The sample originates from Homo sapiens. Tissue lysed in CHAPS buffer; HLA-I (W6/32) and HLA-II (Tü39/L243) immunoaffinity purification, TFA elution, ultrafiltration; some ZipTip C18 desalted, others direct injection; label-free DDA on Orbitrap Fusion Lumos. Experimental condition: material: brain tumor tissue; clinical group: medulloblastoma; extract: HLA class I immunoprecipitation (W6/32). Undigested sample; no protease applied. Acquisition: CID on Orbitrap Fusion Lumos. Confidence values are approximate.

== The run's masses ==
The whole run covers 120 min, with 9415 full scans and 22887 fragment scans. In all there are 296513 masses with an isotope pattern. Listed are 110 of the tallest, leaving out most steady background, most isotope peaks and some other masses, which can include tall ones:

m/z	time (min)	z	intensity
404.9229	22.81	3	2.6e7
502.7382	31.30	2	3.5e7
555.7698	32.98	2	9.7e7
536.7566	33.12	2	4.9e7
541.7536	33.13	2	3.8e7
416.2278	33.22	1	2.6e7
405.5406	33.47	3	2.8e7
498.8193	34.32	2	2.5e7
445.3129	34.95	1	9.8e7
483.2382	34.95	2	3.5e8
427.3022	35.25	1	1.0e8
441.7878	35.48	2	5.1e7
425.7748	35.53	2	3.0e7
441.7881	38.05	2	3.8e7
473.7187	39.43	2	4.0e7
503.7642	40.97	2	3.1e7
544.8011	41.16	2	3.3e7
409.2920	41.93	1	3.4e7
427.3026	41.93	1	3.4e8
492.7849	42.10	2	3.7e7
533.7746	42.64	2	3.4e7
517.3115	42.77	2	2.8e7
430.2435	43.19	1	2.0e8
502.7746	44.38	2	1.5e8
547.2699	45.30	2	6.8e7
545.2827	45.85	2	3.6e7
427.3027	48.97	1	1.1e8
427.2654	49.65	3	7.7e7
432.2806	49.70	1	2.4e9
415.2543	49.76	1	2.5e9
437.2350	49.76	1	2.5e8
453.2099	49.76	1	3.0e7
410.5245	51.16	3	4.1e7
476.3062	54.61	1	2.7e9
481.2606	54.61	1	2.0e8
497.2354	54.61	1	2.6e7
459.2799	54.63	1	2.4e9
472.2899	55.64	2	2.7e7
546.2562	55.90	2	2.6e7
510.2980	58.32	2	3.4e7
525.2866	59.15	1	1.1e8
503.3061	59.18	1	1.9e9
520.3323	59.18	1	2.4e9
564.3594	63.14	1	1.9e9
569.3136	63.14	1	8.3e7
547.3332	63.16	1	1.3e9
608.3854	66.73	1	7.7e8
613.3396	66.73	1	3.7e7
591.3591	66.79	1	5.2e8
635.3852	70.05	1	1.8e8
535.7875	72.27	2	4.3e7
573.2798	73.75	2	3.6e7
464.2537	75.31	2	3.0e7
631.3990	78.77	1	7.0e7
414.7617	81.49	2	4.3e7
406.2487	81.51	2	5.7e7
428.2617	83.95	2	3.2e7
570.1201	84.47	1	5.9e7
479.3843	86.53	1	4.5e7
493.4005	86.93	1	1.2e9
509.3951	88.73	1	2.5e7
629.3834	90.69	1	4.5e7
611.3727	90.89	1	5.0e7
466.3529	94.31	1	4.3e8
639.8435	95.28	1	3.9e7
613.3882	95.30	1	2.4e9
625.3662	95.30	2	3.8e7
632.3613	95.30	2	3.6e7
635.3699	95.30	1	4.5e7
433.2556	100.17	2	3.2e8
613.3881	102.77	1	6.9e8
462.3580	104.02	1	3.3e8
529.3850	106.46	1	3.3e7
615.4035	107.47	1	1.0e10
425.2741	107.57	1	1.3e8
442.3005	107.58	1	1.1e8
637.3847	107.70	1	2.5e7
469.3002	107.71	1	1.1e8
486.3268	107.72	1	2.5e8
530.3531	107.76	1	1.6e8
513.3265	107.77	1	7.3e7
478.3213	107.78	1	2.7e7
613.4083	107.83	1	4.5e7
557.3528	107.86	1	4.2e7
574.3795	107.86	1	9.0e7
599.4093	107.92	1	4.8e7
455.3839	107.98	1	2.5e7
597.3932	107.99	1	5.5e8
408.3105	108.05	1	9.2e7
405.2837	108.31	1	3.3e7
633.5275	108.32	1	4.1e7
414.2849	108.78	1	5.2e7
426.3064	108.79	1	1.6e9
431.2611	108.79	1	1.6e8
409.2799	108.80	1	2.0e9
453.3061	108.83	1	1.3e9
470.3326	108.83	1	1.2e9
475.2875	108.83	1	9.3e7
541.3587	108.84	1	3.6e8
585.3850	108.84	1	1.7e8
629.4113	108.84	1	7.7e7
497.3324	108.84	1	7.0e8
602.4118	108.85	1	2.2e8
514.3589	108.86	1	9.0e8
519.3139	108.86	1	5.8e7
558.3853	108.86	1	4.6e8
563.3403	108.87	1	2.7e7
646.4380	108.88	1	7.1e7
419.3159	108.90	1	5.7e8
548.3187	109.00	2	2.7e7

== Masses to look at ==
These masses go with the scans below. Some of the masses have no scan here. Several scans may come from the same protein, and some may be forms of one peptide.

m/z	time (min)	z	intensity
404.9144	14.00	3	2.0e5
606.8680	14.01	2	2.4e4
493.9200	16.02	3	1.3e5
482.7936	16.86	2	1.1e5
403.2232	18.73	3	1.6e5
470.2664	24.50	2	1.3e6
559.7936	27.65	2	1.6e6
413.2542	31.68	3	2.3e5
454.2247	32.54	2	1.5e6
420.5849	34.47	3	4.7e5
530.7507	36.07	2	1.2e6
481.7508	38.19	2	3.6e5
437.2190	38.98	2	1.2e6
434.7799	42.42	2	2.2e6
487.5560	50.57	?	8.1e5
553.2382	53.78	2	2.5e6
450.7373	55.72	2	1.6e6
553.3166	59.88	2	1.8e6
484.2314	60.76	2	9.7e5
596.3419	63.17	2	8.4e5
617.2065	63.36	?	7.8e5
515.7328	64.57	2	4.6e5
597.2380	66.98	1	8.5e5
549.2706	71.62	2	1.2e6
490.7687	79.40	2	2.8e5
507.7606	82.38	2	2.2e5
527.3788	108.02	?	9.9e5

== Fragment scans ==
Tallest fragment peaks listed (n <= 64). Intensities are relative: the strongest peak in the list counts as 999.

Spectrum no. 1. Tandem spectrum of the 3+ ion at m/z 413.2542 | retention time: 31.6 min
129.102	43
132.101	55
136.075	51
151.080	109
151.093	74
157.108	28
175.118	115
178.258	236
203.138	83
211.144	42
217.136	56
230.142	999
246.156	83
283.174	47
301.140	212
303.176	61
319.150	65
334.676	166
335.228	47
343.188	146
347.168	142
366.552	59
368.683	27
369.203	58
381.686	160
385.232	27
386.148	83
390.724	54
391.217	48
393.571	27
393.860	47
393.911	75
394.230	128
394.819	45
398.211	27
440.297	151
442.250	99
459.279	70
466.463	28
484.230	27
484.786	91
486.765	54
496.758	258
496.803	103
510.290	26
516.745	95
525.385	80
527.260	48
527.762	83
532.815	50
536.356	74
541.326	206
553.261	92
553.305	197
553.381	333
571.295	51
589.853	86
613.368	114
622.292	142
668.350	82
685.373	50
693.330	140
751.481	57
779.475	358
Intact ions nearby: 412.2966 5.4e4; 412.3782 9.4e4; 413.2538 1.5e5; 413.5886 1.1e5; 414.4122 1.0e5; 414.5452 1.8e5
Peak labels: 175.118 (y1 +R); 246.156 (y2 +A); 459.279 (y4 +GR); 230.142 (y4(2+)); 685.373 (y6 +PE); 343.188 (y6(2+)); 484.786 (y9(2+) +IGL); 541.326 (y10(2+) +L); 440.297 (b4); 553.381 (b5 +L); 779.475 (b7 +PE); 496.803 (b9(2+) +GR); 157.108 (y1-H2O); 385.232 (y3-NH3); 442.250 (y4-NH3); 571.295 (y5-NH3); 668.350 (y6-NH3); 334.676 (y6-NH3(2+)); 390.724 (y7-H2O(2+)); 391.217 (y7-NH3(2+)); 532.815 (y10-NH3(2+)); 536.356 (b5-NH3); 525.385 (a5); 751.481 (a7); 211.144 (LP internal)
Best candidate: RLIGLPEGRAR 0.99
Protein: Probable E3 ubiquitin-protein ligase HERC1 (HERC1, Q15751)

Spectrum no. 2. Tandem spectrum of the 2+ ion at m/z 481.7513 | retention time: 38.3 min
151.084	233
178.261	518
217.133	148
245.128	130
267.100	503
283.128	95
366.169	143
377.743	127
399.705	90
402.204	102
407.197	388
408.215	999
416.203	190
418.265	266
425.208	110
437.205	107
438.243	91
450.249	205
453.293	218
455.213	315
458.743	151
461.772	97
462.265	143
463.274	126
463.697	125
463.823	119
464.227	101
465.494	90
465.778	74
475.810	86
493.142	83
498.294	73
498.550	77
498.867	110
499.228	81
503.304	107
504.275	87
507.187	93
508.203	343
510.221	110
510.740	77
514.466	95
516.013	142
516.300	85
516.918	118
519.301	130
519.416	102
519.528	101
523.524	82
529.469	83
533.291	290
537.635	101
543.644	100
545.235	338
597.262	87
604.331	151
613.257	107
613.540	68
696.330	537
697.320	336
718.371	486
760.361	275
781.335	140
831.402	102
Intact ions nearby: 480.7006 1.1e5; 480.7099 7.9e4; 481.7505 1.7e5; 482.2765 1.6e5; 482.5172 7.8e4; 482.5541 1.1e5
Peak labels: 418.265 (y4); 533.291 (y5 +D); 604.331 (y6 +A); 718.371 (y7 +N); 408.215 (y8(2+) +P); 245.128 (b2 +FP); 545.235 (b5 +NAD); 760.361 (b7 +SK); 831.402 (b8 +A); 416.203 (b8(2+)); 399.705 (y8-NH3(2+)); 407.197 (b8-H2O(2+)); 217.133 (a2)
Best candidate: FPNADSKAL 0.99
Protein: Mitogen-activated protein kinase 1 (MAPK1, P28482)

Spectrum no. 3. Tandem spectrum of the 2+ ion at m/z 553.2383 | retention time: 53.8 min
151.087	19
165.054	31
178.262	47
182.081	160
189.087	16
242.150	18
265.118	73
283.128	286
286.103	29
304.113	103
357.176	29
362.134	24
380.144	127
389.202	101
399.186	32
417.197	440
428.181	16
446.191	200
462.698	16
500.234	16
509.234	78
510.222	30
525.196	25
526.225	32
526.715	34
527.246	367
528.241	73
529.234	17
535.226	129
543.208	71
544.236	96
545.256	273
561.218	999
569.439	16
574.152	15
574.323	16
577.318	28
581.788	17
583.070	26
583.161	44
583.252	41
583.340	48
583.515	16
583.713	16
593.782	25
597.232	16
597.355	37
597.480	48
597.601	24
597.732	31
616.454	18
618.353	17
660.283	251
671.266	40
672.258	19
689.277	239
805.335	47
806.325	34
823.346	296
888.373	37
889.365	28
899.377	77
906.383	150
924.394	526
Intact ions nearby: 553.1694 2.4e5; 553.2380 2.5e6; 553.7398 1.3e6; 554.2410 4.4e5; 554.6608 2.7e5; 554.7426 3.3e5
Peak labels: 182.081 (y1 +Y); 283.128 (y2 +T); 446.191 (y3 +Y); 561.218 (y4 +D); 689.277 (y5 +Q); 189.087 (b2 +ST); 304.113 (b3 +D); 417.197 (b4 +L); 545.256 (b5 +Q); 660.283 (b6 +D); 823.346 (b7 +Y); 924.394 (b8 +T); 265.118 (y2-H2O); 428.181 (y3-H2O); 543.208 (y4-H2O); 671.266 (y5-H2O); 899.377 (y7-H2O); 286.103 (b3-H2O); 399.186 (b4-H2O); 527.246 (b5-H2O); 805.335 (b7-H2O); 806.325 (b7-NH3); 906.383 (b8-H2O); 389.202 (a4); 544.236 (parent-H2O(2+)); 242.150 (LQ internal); 357.176 (DLQ internal); 362.134 (DYT-H2O internal); 380.144 (DYT internal)
Best candidate: STDLQDYTY 0.99
Protein: AP-2 complex subunit alpha-1 (AP2A1, O95782) (or a close relative)

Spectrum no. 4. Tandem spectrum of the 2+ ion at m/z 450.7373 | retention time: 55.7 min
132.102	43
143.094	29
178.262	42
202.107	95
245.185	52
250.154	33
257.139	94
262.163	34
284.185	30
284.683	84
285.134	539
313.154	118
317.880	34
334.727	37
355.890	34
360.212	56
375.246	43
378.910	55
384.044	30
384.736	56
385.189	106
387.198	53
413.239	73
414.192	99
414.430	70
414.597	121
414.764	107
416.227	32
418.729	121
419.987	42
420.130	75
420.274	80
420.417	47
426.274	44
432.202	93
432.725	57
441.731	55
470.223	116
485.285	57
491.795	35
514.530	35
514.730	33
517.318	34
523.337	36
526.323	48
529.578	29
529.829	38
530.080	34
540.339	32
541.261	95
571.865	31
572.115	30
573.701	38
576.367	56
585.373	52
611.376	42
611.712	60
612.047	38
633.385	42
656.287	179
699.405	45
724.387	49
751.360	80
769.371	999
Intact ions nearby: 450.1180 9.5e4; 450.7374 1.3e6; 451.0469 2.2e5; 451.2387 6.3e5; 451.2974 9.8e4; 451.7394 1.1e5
Peak labels: 132.102 (y1 +L); 245.185 (y2 +L); 360.212 (y3 +D); 470.223 (b5); 541.261 (b6 +A); 656.287 (b7 +D); 769.371 (b8 +L); 413.239 (y4-H2O); 751.360 (b8-H2O); 441.731 (parent-H2O(2+))
Best candidate: TPSPSADLL 0.98
Protein: AP-2 complex subunit alpha-1 (AP2A1, O95782) (or a close relative)

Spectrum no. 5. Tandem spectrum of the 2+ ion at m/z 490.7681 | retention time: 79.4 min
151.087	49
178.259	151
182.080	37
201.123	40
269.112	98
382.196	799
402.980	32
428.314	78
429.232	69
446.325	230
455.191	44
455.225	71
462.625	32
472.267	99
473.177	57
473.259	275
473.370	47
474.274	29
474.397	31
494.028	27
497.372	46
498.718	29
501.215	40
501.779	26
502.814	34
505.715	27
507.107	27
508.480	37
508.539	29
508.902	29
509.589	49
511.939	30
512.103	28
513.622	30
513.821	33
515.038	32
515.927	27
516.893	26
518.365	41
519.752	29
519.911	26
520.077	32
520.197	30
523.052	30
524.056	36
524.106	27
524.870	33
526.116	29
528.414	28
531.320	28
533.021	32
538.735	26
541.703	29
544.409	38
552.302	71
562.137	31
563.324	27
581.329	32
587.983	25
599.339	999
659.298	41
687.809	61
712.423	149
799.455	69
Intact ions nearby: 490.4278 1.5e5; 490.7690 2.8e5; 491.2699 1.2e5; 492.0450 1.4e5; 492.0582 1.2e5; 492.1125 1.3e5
Peak labels: 182.080 (y1 +Y); 269.112 (y2 +S); 382.196 (y3 +I); 552.302 (y5 +GL); 201.123 (b2 +LS); 429.232 (b4 +DL); 599.339 (b6 +GL); 712.423 (b7 +I); 799.455 (b8 +S); 581.329 (b6-H2O)
Best candidate: LSDLGLISY 0.75 or LSDLGLLSY 0.25
Protein: Histone acetyltransferase KAT7 (KAT7, O95251) (or a close relative)

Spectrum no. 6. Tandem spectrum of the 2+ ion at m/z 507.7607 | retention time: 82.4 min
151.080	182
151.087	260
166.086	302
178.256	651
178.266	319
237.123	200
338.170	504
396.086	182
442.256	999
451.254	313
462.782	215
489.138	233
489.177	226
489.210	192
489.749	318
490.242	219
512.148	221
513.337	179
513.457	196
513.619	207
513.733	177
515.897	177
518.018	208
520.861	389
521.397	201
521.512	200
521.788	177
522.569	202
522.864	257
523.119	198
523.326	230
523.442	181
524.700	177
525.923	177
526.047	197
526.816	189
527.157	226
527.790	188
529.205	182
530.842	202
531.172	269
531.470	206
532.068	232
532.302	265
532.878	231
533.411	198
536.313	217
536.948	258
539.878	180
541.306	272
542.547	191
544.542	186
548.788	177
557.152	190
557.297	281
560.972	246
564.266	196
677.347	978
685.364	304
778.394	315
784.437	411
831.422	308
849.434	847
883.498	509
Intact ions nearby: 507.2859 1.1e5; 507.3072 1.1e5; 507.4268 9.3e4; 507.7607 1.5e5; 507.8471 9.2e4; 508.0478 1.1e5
Peak labels: 166.086 (y1 +F); 237.123 (y2 +A); 338.170 (y3 +T); 451.254 (y4 +L); 564.266 (b5); 677.347 (b6 +L); 778.394 (b7 +T); 849.434 (b8 +A); 831.422 (b8-H2O)
Best candidate: LFDSTLTAF 0.99
Protein: Protein FAM91A1 (FAM91A1, Q658Y4) (or a close relative)

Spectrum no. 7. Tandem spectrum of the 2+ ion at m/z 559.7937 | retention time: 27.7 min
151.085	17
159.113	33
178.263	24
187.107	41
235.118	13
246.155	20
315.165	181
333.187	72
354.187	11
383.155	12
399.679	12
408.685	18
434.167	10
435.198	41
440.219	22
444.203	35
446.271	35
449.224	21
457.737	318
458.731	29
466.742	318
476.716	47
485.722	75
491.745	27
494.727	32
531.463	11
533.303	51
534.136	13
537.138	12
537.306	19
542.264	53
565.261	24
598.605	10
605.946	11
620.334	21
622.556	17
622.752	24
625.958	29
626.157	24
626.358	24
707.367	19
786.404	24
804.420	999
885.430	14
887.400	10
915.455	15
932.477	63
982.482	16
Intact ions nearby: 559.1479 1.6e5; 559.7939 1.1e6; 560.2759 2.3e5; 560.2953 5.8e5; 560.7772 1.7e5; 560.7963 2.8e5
Peak labels: 246.155 (y2 +AR); 333.187 (y3 +S); 446.271 (y4 +L); 533.303 (y5 +S); 620.334 (y6 +S); 707.367 (y7 +S); 354.187 (y7(2+)); 804.420 (y8 +P); 932.477 (y9 +Q); 466.742 (y9(2+)); 187.107 (b2 +SV); 315.165 (b3 +Q); 786.404 (b8); 915.455 (y9-NH3); 457.737 (y9-H2O(2+)); 159.113 (a2)
Best candidate: SVQPSSSLSAR 0.99
Protein: E3 ubiquitin-protein ligase MARCHF7 (MARCHF7, Q9H992)

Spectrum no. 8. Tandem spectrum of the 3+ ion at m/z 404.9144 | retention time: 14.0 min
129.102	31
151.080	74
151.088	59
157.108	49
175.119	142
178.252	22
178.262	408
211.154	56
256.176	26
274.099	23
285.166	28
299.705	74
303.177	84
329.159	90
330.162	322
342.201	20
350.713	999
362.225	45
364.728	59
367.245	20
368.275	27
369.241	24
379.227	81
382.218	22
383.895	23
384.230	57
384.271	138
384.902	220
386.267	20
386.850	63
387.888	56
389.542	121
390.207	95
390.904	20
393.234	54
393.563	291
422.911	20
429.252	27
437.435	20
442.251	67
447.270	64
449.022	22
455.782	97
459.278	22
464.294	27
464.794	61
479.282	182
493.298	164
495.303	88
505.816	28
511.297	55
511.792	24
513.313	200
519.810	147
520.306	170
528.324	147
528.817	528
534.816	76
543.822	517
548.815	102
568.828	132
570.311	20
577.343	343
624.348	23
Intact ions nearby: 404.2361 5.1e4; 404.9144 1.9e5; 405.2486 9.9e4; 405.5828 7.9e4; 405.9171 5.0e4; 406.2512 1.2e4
Peak labels: 175.119 (y1 +R); 303.177 (y2 +Q); 459.278 (y3 +R); 350.713 (y5(2+) +LQ); 479.282 (y7(2+) +KE); 528.817 (y8(2+) +V); 256.176 (b2 +RV); 384.271 (b3 +K); 513.313 (b4 +E); 455.782 (b7(2+) +LQR); 519.810 (b8(2+) +Q); 157.108 (y1-H2O); 285.166 (y2-H2O); 442.251 (y3-NH3); 570.311 (y4-NH3); 342.201 (y5-NH3(2+)); 520.306 (y8-NH3(2+)); 367.245 (b3-NH3); 495.303 (b4-H2O); 447.270 (b7-NH3(2+)); 511.297 (b8-NH3(2+))
Best candidate: RVKELQRQR 0.99
Protein: Pleckstrin homology-like domain family B member 3 (PHLDB3, Q6NSJ2)

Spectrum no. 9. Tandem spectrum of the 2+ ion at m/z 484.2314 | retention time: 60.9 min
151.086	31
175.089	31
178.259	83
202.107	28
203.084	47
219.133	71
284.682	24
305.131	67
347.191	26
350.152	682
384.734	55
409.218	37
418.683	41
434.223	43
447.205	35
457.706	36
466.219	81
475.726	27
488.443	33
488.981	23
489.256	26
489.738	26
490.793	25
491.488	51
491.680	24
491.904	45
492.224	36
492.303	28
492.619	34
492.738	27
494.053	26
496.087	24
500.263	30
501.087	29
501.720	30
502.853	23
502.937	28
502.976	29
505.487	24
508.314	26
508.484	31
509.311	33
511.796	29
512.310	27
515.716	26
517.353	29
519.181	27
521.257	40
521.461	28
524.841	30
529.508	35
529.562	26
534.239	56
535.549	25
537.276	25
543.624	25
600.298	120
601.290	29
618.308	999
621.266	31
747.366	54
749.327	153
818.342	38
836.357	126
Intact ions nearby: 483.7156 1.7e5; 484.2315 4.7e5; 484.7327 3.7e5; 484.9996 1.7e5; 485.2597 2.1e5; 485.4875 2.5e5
Peak labels: 219.133 (y2 +SL); 347.191 (y3 +Q); 434.223 (y4 +S); 521.257 (y5 +S); 618.308 (y6 +P); 203.084 (b2 +MA); 350.152 (b3 +F); 447.205 (b4 +P); 534.239 (b5 +S); 621.266 (b6 +S); 749.327 (b7 +Q); 836.357 (b8 +S); 600.298 (y6-H2O); 747.366 (y7-H2O); 818.342 (b8-H2O); 175.089 (a2)
Best candidate: MAFPSSQSL 0.99
Protein: Forkhead box protein C1 (FOXC1, Q12948)

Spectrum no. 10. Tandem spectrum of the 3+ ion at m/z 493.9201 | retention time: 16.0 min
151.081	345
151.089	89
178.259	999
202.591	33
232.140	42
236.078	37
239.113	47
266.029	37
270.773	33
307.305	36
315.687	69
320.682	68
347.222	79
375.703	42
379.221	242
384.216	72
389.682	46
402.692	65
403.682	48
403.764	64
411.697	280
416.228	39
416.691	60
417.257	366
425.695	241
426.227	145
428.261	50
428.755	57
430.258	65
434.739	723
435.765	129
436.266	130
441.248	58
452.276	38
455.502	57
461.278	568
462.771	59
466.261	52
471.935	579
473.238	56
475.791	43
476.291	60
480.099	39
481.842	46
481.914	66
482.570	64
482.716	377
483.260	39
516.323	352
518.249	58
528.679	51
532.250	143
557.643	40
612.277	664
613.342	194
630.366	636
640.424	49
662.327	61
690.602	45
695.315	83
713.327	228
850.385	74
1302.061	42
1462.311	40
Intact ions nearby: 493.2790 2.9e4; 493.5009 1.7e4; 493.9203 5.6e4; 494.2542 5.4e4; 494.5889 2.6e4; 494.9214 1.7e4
Peak labels: 417.257 (y3 +KNR); 516.323 (y4 +V); 630.366 (y5 +N); 315.687 (y5(2+)); 384.216 (y6(2+) +H); 434.739 (y7(2+) +T); 662.327 (y10(2+) +YYE); 612.277 (b4); 713.327 (b5 +T); 850.385 (b6 +H); 425.695 (b6(2+)); 482.716 (b7(2+) +N); 532.250 (b8(2+) +V); 613.342 (y5-NH3); 375.703 (y6-NH3(2+)); 426.227 (y7-NH3(2+)); 695.315 (b5-H2O); 416.691 (b6-H2O(2+)); 239.113 (TH internal)
Best candidate: RYYETHNVKNR 0.99
Protein: Nucleolar GTP-binding protein 2 (GNL2, Q13823)

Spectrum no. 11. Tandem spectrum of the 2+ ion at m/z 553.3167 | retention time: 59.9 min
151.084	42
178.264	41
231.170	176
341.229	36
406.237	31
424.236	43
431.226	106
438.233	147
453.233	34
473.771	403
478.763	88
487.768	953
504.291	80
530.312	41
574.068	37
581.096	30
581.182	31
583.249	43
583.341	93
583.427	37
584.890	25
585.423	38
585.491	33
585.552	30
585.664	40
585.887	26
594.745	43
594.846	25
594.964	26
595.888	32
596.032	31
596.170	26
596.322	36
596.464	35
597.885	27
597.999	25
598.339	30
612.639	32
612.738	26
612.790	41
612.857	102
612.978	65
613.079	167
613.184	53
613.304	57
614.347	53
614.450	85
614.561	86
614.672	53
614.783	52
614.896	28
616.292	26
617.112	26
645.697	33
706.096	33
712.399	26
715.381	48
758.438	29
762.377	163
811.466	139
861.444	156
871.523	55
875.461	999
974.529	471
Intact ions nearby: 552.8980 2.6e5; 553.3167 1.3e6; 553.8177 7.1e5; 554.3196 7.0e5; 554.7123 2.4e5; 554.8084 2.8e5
Peak labels: 231.170 (y2 +VL); 758.438 (y6); 871.523 (y7 +I); 504.291 (b4); 762.377 (b6 +EE); 875.461 (b7 +I); 438.233 (b7(2+)); 974.529 (b8 +V); 487.768 (b8(2+)); 478.763 (b8-H2O(2+)); 341.229 (AIR internal)
Best candidate: YAIREEIVL 0.99
Protein: AP-2 complex subunit alpha-1 (AP2A1, O95782)

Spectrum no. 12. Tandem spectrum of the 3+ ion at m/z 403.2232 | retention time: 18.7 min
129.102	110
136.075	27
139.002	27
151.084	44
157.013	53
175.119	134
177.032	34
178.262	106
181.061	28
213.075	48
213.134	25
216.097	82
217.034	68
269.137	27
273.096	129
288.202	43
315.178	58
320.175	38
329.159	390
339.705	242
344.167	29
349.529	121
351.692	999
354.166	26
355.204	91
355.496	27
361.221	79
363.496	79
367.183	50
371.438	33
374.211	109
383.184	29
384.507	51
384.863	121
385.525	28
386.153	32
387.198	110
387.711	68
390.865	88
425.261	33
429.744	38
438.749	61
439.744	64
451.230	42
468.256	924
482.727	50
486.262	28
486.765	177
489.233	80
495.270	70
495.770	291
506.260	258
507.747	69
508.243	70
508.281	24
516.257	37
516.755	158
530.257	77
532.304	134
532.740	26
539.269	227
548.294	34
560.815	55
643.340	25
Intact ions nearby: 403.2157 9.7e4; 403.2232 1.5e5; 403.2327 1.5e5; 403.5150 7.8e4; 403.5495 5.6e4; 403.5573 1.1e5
Peak labels: 175.119 (y1 +R); 339.705 (y5(2+)); 439.744 (y7(2+) +AE); 468.256 (y8(2+) +G); 532.304 (y9(2+) +K); 355.204 (y9(3+)); 560.815 (y10(2+) +G); 374.211 (y10(3+)); 530.257 (b6); 643.340 (b7 +L); 548.294 (y4-NH3); 136.075 (imm Y)
Best candidate: SGKGAELYARR 0.99
Protein: Synaptopodin (SYNPO, Q8N3V7)

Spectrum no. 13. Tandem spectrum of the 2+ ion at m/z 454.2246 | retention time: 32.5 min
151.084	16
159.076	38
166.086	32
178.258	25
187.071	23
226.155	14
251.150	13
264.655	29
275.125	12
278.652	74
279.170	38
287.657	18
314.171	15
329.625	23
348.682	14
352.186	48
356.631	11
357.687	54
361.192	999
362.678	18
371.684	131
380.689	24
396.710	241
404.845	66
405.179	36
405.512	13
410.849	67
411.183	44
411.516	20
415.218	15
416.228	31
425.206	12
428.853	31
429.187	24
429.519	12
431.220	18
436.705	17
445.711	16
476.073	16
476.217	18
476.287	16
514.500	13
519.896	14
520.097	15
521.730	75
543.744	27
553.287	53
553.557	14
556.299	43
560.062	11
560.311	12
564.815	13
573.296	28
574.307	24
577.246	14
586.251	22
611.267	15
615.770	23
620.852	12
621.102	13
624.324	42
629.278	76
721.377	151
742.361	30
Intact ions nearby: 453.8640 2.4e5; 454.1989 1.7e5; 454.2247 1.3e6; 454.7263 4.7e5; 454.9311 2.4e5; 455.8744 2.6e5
Peak labels: 166.086 (y1 +F); 279.170 (y2 +L); 416.228 (y3 +H); 553.287 (y4 +H); 624.324 (y5 +A); 721.377 (y6 +P); 361.192 (y6(2+)); 396.710 (y7(2+) +A); 187.071 (b2 +DA); 629.278 (b6); 742.361 (b7 +L); 371.684 (b7(2+)); 611.267 (b6-H2O); 362.678 (b7-H2O(2+)); 159.076 (a2); 445.711 (parent-NH3(2+)); 251.150 (HL internal); 275.125 (HH internal); 556.299 (PAHHL internal)
Best candidate: DAPAHHLF 0.99
Protein: RNA cytidine acetyltransferase (NAT10, Q9H0A0) (or a close relative)

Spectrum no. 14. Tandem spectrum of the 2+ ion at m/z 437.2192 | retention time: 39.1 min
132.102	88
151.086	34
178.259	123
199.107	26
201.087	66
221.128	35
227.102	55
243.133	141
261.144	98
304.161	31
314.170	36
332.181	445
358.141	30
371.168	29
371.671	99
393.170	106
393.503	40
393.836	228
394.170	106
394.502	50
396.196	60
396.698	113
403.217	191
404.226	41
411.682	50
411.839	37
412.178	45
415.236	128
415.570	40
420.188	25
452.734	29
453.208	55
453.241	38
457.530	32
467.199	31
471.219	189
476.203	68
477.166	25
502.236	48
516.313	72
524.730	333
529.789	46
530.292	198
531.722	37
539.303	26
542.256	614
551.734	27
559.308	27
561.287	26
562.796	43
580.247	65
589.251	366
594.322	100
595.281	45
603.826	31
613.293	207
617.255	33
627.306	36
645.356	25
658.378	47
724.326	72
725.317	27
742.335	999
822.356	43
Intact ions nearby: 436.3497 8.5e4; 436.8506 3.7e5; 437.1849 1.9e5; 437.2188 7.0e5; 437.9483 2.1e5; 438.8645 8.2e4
Peak labels: 132.102 (y1 +L); 261.144 (y2 +E); 332.181 (y3 +A); 403.217 (y4 +A); 561.287 (y6 +SA); 471.219 (b5); 542.256 (b6 +A); 613.293 (b7 +A); 742.335 (b8 +E); 243.133 (y2-H2O); 314.170 (y3-H2O); 453.208 (b5-H2O); 595.281 (b7-H2O); 724.326 (b8-H2O); 201.087 (AE internal)
Best candidate: SPQSAAAEL 0.70 or PSASQAAEL 0.25
Protein: Forkhead box protein C1 (FOXC1, Q12948), if the peptide is right

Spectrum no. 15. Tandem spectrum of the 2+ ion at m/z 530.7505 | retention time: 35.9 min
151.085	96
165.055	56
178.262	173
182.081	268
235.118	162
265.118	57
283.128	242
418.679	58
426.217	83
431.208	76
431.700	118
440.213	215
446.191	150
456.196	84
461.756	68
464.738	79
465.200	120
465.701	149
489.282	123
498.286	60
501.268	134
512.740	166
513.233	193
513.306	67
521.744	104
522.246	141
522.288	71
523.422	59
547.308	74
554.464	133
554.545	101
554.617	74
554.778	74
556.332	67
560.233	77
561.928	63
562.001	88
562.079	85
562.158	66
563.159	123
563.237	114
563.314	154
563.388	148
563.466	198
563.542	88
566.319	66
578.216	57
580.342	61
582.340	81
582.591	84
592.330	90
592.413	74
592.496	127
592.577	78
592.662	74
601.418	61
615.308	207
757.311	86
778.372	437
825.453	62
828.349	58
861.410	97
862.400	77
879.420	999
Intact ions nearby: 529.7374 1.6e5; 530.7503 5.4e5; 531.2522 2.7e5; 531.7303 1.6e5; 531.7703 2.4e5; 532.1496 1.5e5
Peak labels: 182.081 (y1 +Y); 283.128 (y2 +T); 446.191 (y3 +Y); 560.233 (y4 +N); 501.268 (b5); 615.308 (b6 +N); 778.372 (b7 +Y); 879.420 (b8 +T); 440.213 (b8(2+)); 265.118 (y2-H2O); 861.410 (b8-H2O); 862.400 (b8-NH3); 431.208 (b8-H2O(2+)); 431.700 (b8-NH3(2+)); 521.744 (parent-H2O(2+))
Best candidate: GSDKINYTY 0.99
Protein: NF-kappa-B-repressing factor (NKRF, O15226)

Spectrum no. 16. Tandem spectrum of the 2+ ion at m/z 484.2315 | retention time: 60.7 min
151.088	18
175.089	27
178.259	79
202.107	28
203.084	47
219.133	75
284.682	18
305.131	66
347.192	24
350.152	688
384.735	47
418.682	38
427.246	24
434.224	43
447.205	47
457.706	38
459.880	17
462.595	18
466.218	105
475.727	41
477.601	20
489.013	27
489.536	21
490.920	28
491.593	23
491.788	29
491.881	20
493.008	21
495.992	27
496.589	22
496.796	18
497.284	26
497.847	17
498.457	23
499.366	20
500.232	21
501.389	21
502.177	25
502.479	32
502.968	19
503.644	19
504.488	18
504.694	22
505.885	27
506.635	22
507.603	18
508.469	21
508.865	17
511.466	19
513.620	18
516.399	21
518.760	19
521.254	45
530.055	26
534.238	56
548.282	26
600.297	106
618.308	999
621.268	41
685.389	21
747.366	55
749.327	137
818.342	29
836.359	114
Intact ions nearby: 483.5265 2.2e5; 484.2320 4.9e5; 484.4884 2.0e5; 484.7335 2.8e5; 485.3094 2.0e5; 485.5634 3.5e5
Same precursor as scan 9 and at about the same time. Shared peaks include that scan's b6, b7, b8, y2, y3, y4, y5 and y6.
Peak labels: 219.133 (y2 +SL); 347.192 (y3 +Q); 434.224 (y4 +S); 521.254 (y5 +S); 618.308 (y6 +P); 203.084 (b2 +MA); 350.152 (b3 +F); 447.205 (b4 +P); 534.238 (b5 +S); 621.268 (b6 +S); 749.327 (b7 +Q); 836.359 (b8 +S); 600.297 (y6-H2O); 747.366 (y7-H2O); 818.342 (b8-H2O); 175.089 (a2)
Best candidate: MAFPSSQSL 0.99
Protein: Forkhead box protein C1 (FOXC1, Q12948)

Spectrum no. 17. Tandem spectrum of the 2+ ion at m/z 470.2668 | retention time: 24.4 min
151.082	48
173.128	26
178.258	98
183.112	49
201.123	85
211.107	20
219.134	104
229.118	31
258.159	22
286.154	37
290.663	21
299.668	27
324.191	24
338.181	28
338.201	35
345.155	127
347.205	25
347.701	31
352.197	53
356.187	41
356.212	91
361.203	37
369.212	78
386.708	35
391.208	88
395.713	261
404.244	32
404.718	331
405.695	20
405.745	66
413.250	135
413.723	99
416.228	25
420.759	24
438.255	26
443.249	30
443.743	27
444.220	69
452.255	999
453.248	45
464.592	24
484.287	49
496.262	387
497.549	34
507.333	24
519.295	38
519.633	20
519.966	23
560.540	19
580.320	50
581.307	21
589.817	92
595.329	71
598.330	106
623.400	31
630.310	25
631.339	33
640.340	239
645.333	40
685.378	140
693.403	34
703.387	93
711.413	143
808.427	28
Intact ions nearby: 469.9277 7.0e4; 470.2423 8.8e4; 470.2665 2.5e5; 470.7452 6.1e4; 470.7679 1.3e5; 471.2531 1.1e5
Peak labels: 219.134 (y2 +SL); 484.287 (y4 +KH); 598.330 (y5 +N); 299.668 (y5(2+)); 711.413 (y6 +L); 356.212 (y6(2+)); 405.745 (y7(2+) +V); 229.118 (b2 +EV); 361.203 (b6(2+)); 808.427 (b7 +S); 404.718 (b7(2+)); 338.181 (y3-H2O); 580.320 (y5-H2O); 581.307 (y5-NH3); 290.663 (y5-H2O(2+)); 693.403 (y6-H2O); 347.205 (y6-H2O(2+)); 347.701 (y6-NH3(2+)); 211.107 (b2-H2O); 324.191 (b3-H2O); 703.387 (b6-H2O); 352.197 (b6-H2O(2+)); 395.713 (b7-H2O(2+)); 201.123 (a2)
Best candidate: EVLNKHSL 0.99
Protein: Heterogeneous nuclear ribonucleoprotein M (HNRNPM, P52272)
Further peaks fit a co-eluting peptide: SAWVPSHR, 2+, precursor 470.24. Ions: 345.155 (b3); 444.220 (b4); 496.262 (y4); 595.329 (y5)

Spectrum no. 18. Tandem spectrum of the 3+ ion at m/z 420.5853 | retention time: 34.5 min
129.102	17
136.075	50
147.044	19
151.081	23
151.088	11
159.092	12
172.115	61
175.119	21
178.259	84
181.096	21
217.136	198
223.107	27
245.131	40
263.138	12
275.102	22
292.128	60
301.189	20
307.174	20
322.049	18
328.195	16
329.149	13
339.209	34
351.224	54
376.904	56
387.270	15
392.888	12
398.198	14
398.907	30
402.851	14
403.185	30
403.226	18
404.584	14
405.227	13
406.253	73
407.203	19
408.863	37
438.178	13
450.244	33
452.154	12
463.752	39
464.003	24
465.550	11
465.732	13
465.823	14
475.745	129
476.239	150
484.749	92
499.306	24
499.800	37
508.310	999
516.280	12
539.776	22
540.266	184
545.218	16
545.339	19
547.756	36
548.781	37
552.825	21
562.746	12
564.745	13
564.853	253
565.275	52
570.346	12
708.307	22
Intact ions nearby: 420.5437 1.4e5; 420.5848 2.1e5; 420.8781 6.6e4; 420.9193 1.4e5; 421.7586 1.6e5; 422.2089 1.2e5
Peak labels: 175.119 (y1 +R); 387.270 (y3 +VL); 545.339 (y5 +SA); 351.224 (y6(2+) +R); 508.310 (y8(2+) +WK); 339.209 (y8(3+)); 564.853 (y9(2+) +I); 376.904 (y9(3+)); 245.131 (b2 +MI); 499.306 (y8-H2O(2+)); 499.800 (y8-NH3(2+)); 217.136 (a2); 159.092 (imm W)
Best candidate: MIWKRSAVLR 0.99
Protein: Cell adhesion molecule 2 (CADM2, Q8N3J6)

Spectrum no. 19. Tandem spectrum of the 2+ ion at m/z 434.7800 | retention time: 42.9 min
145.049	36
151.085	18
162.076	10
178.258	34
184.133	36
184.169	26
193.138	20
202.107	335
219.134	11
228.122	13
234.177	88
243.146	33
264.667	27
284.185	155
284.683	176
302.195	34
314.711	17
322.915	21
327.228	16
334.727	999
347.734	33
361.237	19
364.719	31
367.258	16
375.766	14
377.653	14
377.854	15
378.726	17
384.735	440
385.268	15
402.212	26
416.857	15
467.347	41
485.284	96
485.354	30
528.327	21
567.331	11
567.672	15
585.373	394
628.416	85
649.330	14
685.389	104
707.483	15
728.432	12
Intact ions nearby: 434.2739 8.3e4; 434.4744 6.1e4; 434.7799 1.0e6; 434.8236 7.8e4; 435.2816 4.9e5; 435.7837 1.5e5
Peak labels: -
Best candidate: none found

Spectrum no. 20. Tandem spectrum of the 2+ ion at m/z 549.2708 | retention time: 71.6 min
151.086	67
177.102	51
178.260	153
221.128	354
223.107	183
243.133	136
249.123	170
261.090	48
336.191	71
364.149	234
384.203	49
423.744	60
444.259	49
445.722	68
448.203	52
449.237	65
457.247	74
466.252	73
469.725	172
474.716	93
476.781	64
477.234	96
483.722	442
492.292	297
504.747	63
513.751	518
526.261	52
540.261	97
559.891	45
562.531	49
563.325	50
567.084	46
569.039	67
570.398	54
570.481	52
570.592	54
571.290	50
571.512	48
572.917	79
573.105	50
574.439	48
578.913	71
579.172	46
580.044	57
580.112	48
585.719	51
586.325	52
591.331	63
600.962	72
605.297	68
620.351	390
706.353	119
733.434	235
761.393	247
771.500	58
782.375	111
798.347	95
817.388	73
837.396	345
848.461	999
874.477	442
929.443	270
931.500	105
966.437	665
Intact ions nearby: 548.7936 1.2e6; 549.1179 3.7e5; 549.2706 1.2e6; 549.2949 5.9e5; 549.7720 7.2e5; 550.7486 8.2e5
Peak labels: 782.375 (y6); 929.443 (y7 +F); 513.751 (y8(2+) +P); 444.259 (b4); 591.331 (b5 +F); 706.353 (b6 +D); 837.396 (b7 +M); 966.437 (b8 +E); 483.722 (b8(2+)); 243.133 (y2-H2O); 504.747 (y8-H2O(2+)); 151.086 (b2-H2O); 474.716 (b8-H2O(2+)); 540.261 (parent-H2O(2+))
Best candidate: APFKFDMEL 0.99
Protein: Mitogen-activated protein kinase 1 (MAPK1, P28482)
Further peaks fit a co-eluting peptide: TFDLQRIGF, 2+, precursor 548.79. Ions: 223.107 (y2); 249.123 (b2); 336.191 (y3); 364.149 (b3); 477.234 (b4); 492.292 (y4); 620.351 (y5); 733.434 (y6); 761.393 (b6); 848.461 (y7); 874.477 (b7); 931.500 (b8)

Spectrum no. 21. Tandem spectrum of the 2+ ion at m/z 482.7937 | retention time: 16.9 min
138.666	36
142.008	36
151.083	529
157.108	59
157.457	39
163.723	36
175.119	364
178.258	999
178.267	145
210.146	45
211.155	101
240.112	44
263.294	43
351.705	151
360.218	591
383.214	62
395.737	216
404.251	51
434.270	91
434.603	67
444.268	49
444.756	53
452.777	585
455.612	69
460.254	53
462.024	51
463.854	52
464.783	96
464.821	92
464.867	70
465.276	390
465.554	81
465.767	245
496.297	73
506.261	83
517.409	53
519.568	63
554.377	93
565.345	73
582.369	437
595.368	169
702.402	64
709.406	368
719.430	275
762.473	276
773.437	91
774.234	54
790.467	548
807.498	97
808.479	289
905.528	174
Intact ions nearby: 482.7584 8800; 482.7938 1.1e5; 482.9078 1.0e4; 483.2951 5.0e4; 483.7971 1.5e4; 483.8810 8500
Peak labels: 175.119 (y1 +R); 383.214 (y3 +HA); 496.297 (y4 +I); 595.368 (y5 +V); 709.406 (y6 +N); 808.479 (y7 +V); 582.369 (b5); 719.430 (b6 +H); 360.218 (b6(2+)); 790.467 (b7 +A); 395.737 (b7(2+)); 157.108 (y1-H2O); 565.345 (b5-NH3); 702.402 (b6-NH3); 351.705 (b6-NH3(2+)); 773.437 (b7-NH3); 554.377 (a5); 762.473 (a7)
Best candidate: RVNVIHAR 0.99
Protein: AP-2 complex subunit mu (AP2M1, Q96CW1)

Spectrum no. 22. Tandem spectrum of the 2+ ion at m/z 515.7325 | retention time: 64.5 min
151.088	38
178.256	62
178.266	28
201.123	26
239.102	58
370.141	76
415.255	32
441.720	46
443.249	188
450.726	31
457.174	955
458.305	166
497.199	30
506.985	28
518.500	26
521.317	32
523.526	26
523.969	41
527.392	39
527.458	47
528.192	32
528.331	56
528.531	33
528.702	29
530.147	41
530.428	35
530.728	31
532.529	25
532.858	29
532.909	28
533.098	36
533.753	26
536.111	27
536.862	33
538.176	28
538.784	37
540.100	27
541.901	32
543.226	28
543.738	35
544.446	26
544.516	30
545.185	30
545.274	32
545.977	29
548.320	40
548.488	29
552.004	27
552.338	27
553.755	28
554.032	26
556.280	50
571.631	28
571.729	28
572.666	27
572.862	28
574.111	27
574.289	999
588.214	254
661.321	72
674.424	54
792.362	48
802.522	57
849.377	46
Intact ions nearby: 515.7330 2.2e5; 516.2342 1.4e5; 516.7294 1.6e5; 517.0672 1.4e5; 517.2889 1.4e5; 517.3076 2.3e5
Peak labels: 239.102 (y2 +GY); 370.141 (y3 +M); 457.174 (y4 +S); 588.214 (y5 +M); 201.123 (b2 +VT); 443.249 (b4 +EI); 574.289 (b5 +M); 661.321 (b6 +S); 792.362 (b7 +M); 849.377 (b8 +G); 556.280 (b5-H2O); 415.255 (a4)
Best candidate: VTEIMSMGY 0.99
Protein: UV excision repair protein RAD23 homolog B (RAD23B, P54727)

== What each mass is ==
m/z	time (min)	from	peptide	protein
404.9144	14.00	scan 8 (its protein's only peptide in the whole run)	RVKELQRQR	PHLDB3 (rests on one peptide)
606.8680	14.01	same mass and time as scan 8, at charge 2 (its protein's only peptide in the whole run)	RVKELQRQR	PHLDB3 (rests on one peptide)
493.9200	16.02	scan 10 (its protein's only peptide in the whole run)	RYYETHNVKNR	GNL2 (rests on one peptide)
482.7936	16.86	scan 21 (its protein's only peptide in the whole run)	RVNVIHAR	AP2M1 (rests on one peptide)
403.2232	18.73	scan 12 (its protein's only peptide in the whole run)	SGKGAELYARR	SYNPO (rests on one peptide)
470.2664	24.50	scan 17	EVLNKHSL	HNRNPM
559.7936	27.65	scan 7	SVQPSSSLSAR	MARCHF7
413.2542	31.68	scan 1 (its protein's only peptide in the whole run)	RLIGLPEGRAR	HERC1 (rests on one peptide)
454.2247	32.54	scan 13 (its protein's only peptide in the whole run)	DAPAHHLF	NAT10 (or a close relative) (rests on one peptide)
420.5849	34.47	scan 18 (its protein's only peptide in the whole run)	MIWKRSAVLR	CADM2 (rests on one peptide)
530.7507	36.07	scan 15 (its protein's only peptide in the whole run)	GSDKINYTY	NKRF (rests on one peptide)
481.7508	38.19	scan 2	FPNADSKAL	MAPK1
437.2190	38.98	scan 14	SPQSAAAEL (uncertain)	FOXC1, if the peptide is right
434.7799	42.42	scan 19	unknown	-
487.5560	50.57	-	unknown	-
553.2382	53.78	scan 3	STDLQDYTY	AP2A1 (or a close relative)
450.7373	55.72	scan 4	TPSPSADLL	AP2A1 (or a close relative)
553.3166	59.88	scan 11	YAIREEIVL	AP2A1
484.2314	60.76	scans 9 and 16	MAFPSSQSL	FOXC1
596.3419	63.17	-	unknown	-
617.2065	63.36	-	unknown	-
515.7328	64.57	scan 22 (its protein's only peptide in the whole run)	VTEIMSMGY	RAD23B (rests on one peptide)
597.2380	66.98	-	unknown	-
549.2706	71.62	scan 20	APFKFDMEL	MAPK1
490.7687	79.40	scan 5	LSDLGLISY (I or L uncertain)	KAT7 (or a close relative)
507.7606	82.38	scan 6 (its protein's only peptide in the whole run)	LFDSTLTAF	FAM91A1 (or a close relative) (rests on one peptide)
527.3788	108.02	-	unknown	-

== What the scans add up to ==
- Scans 2 and 20: 2 peptides of Mitogen-activated protein kinase 1 (MAPK1, P28482). These scans cover residues 279-287 and 327-335 of its 360 residues.
- Scans 3, 4 and 11: 3 peptides of AP-2 complex subunit alpha-1 (AP2A1, O95782). These scans cover residues 241-249, 418-426 and 653-661 of its 977 residues. 2 of the peptides could also come from a close relative.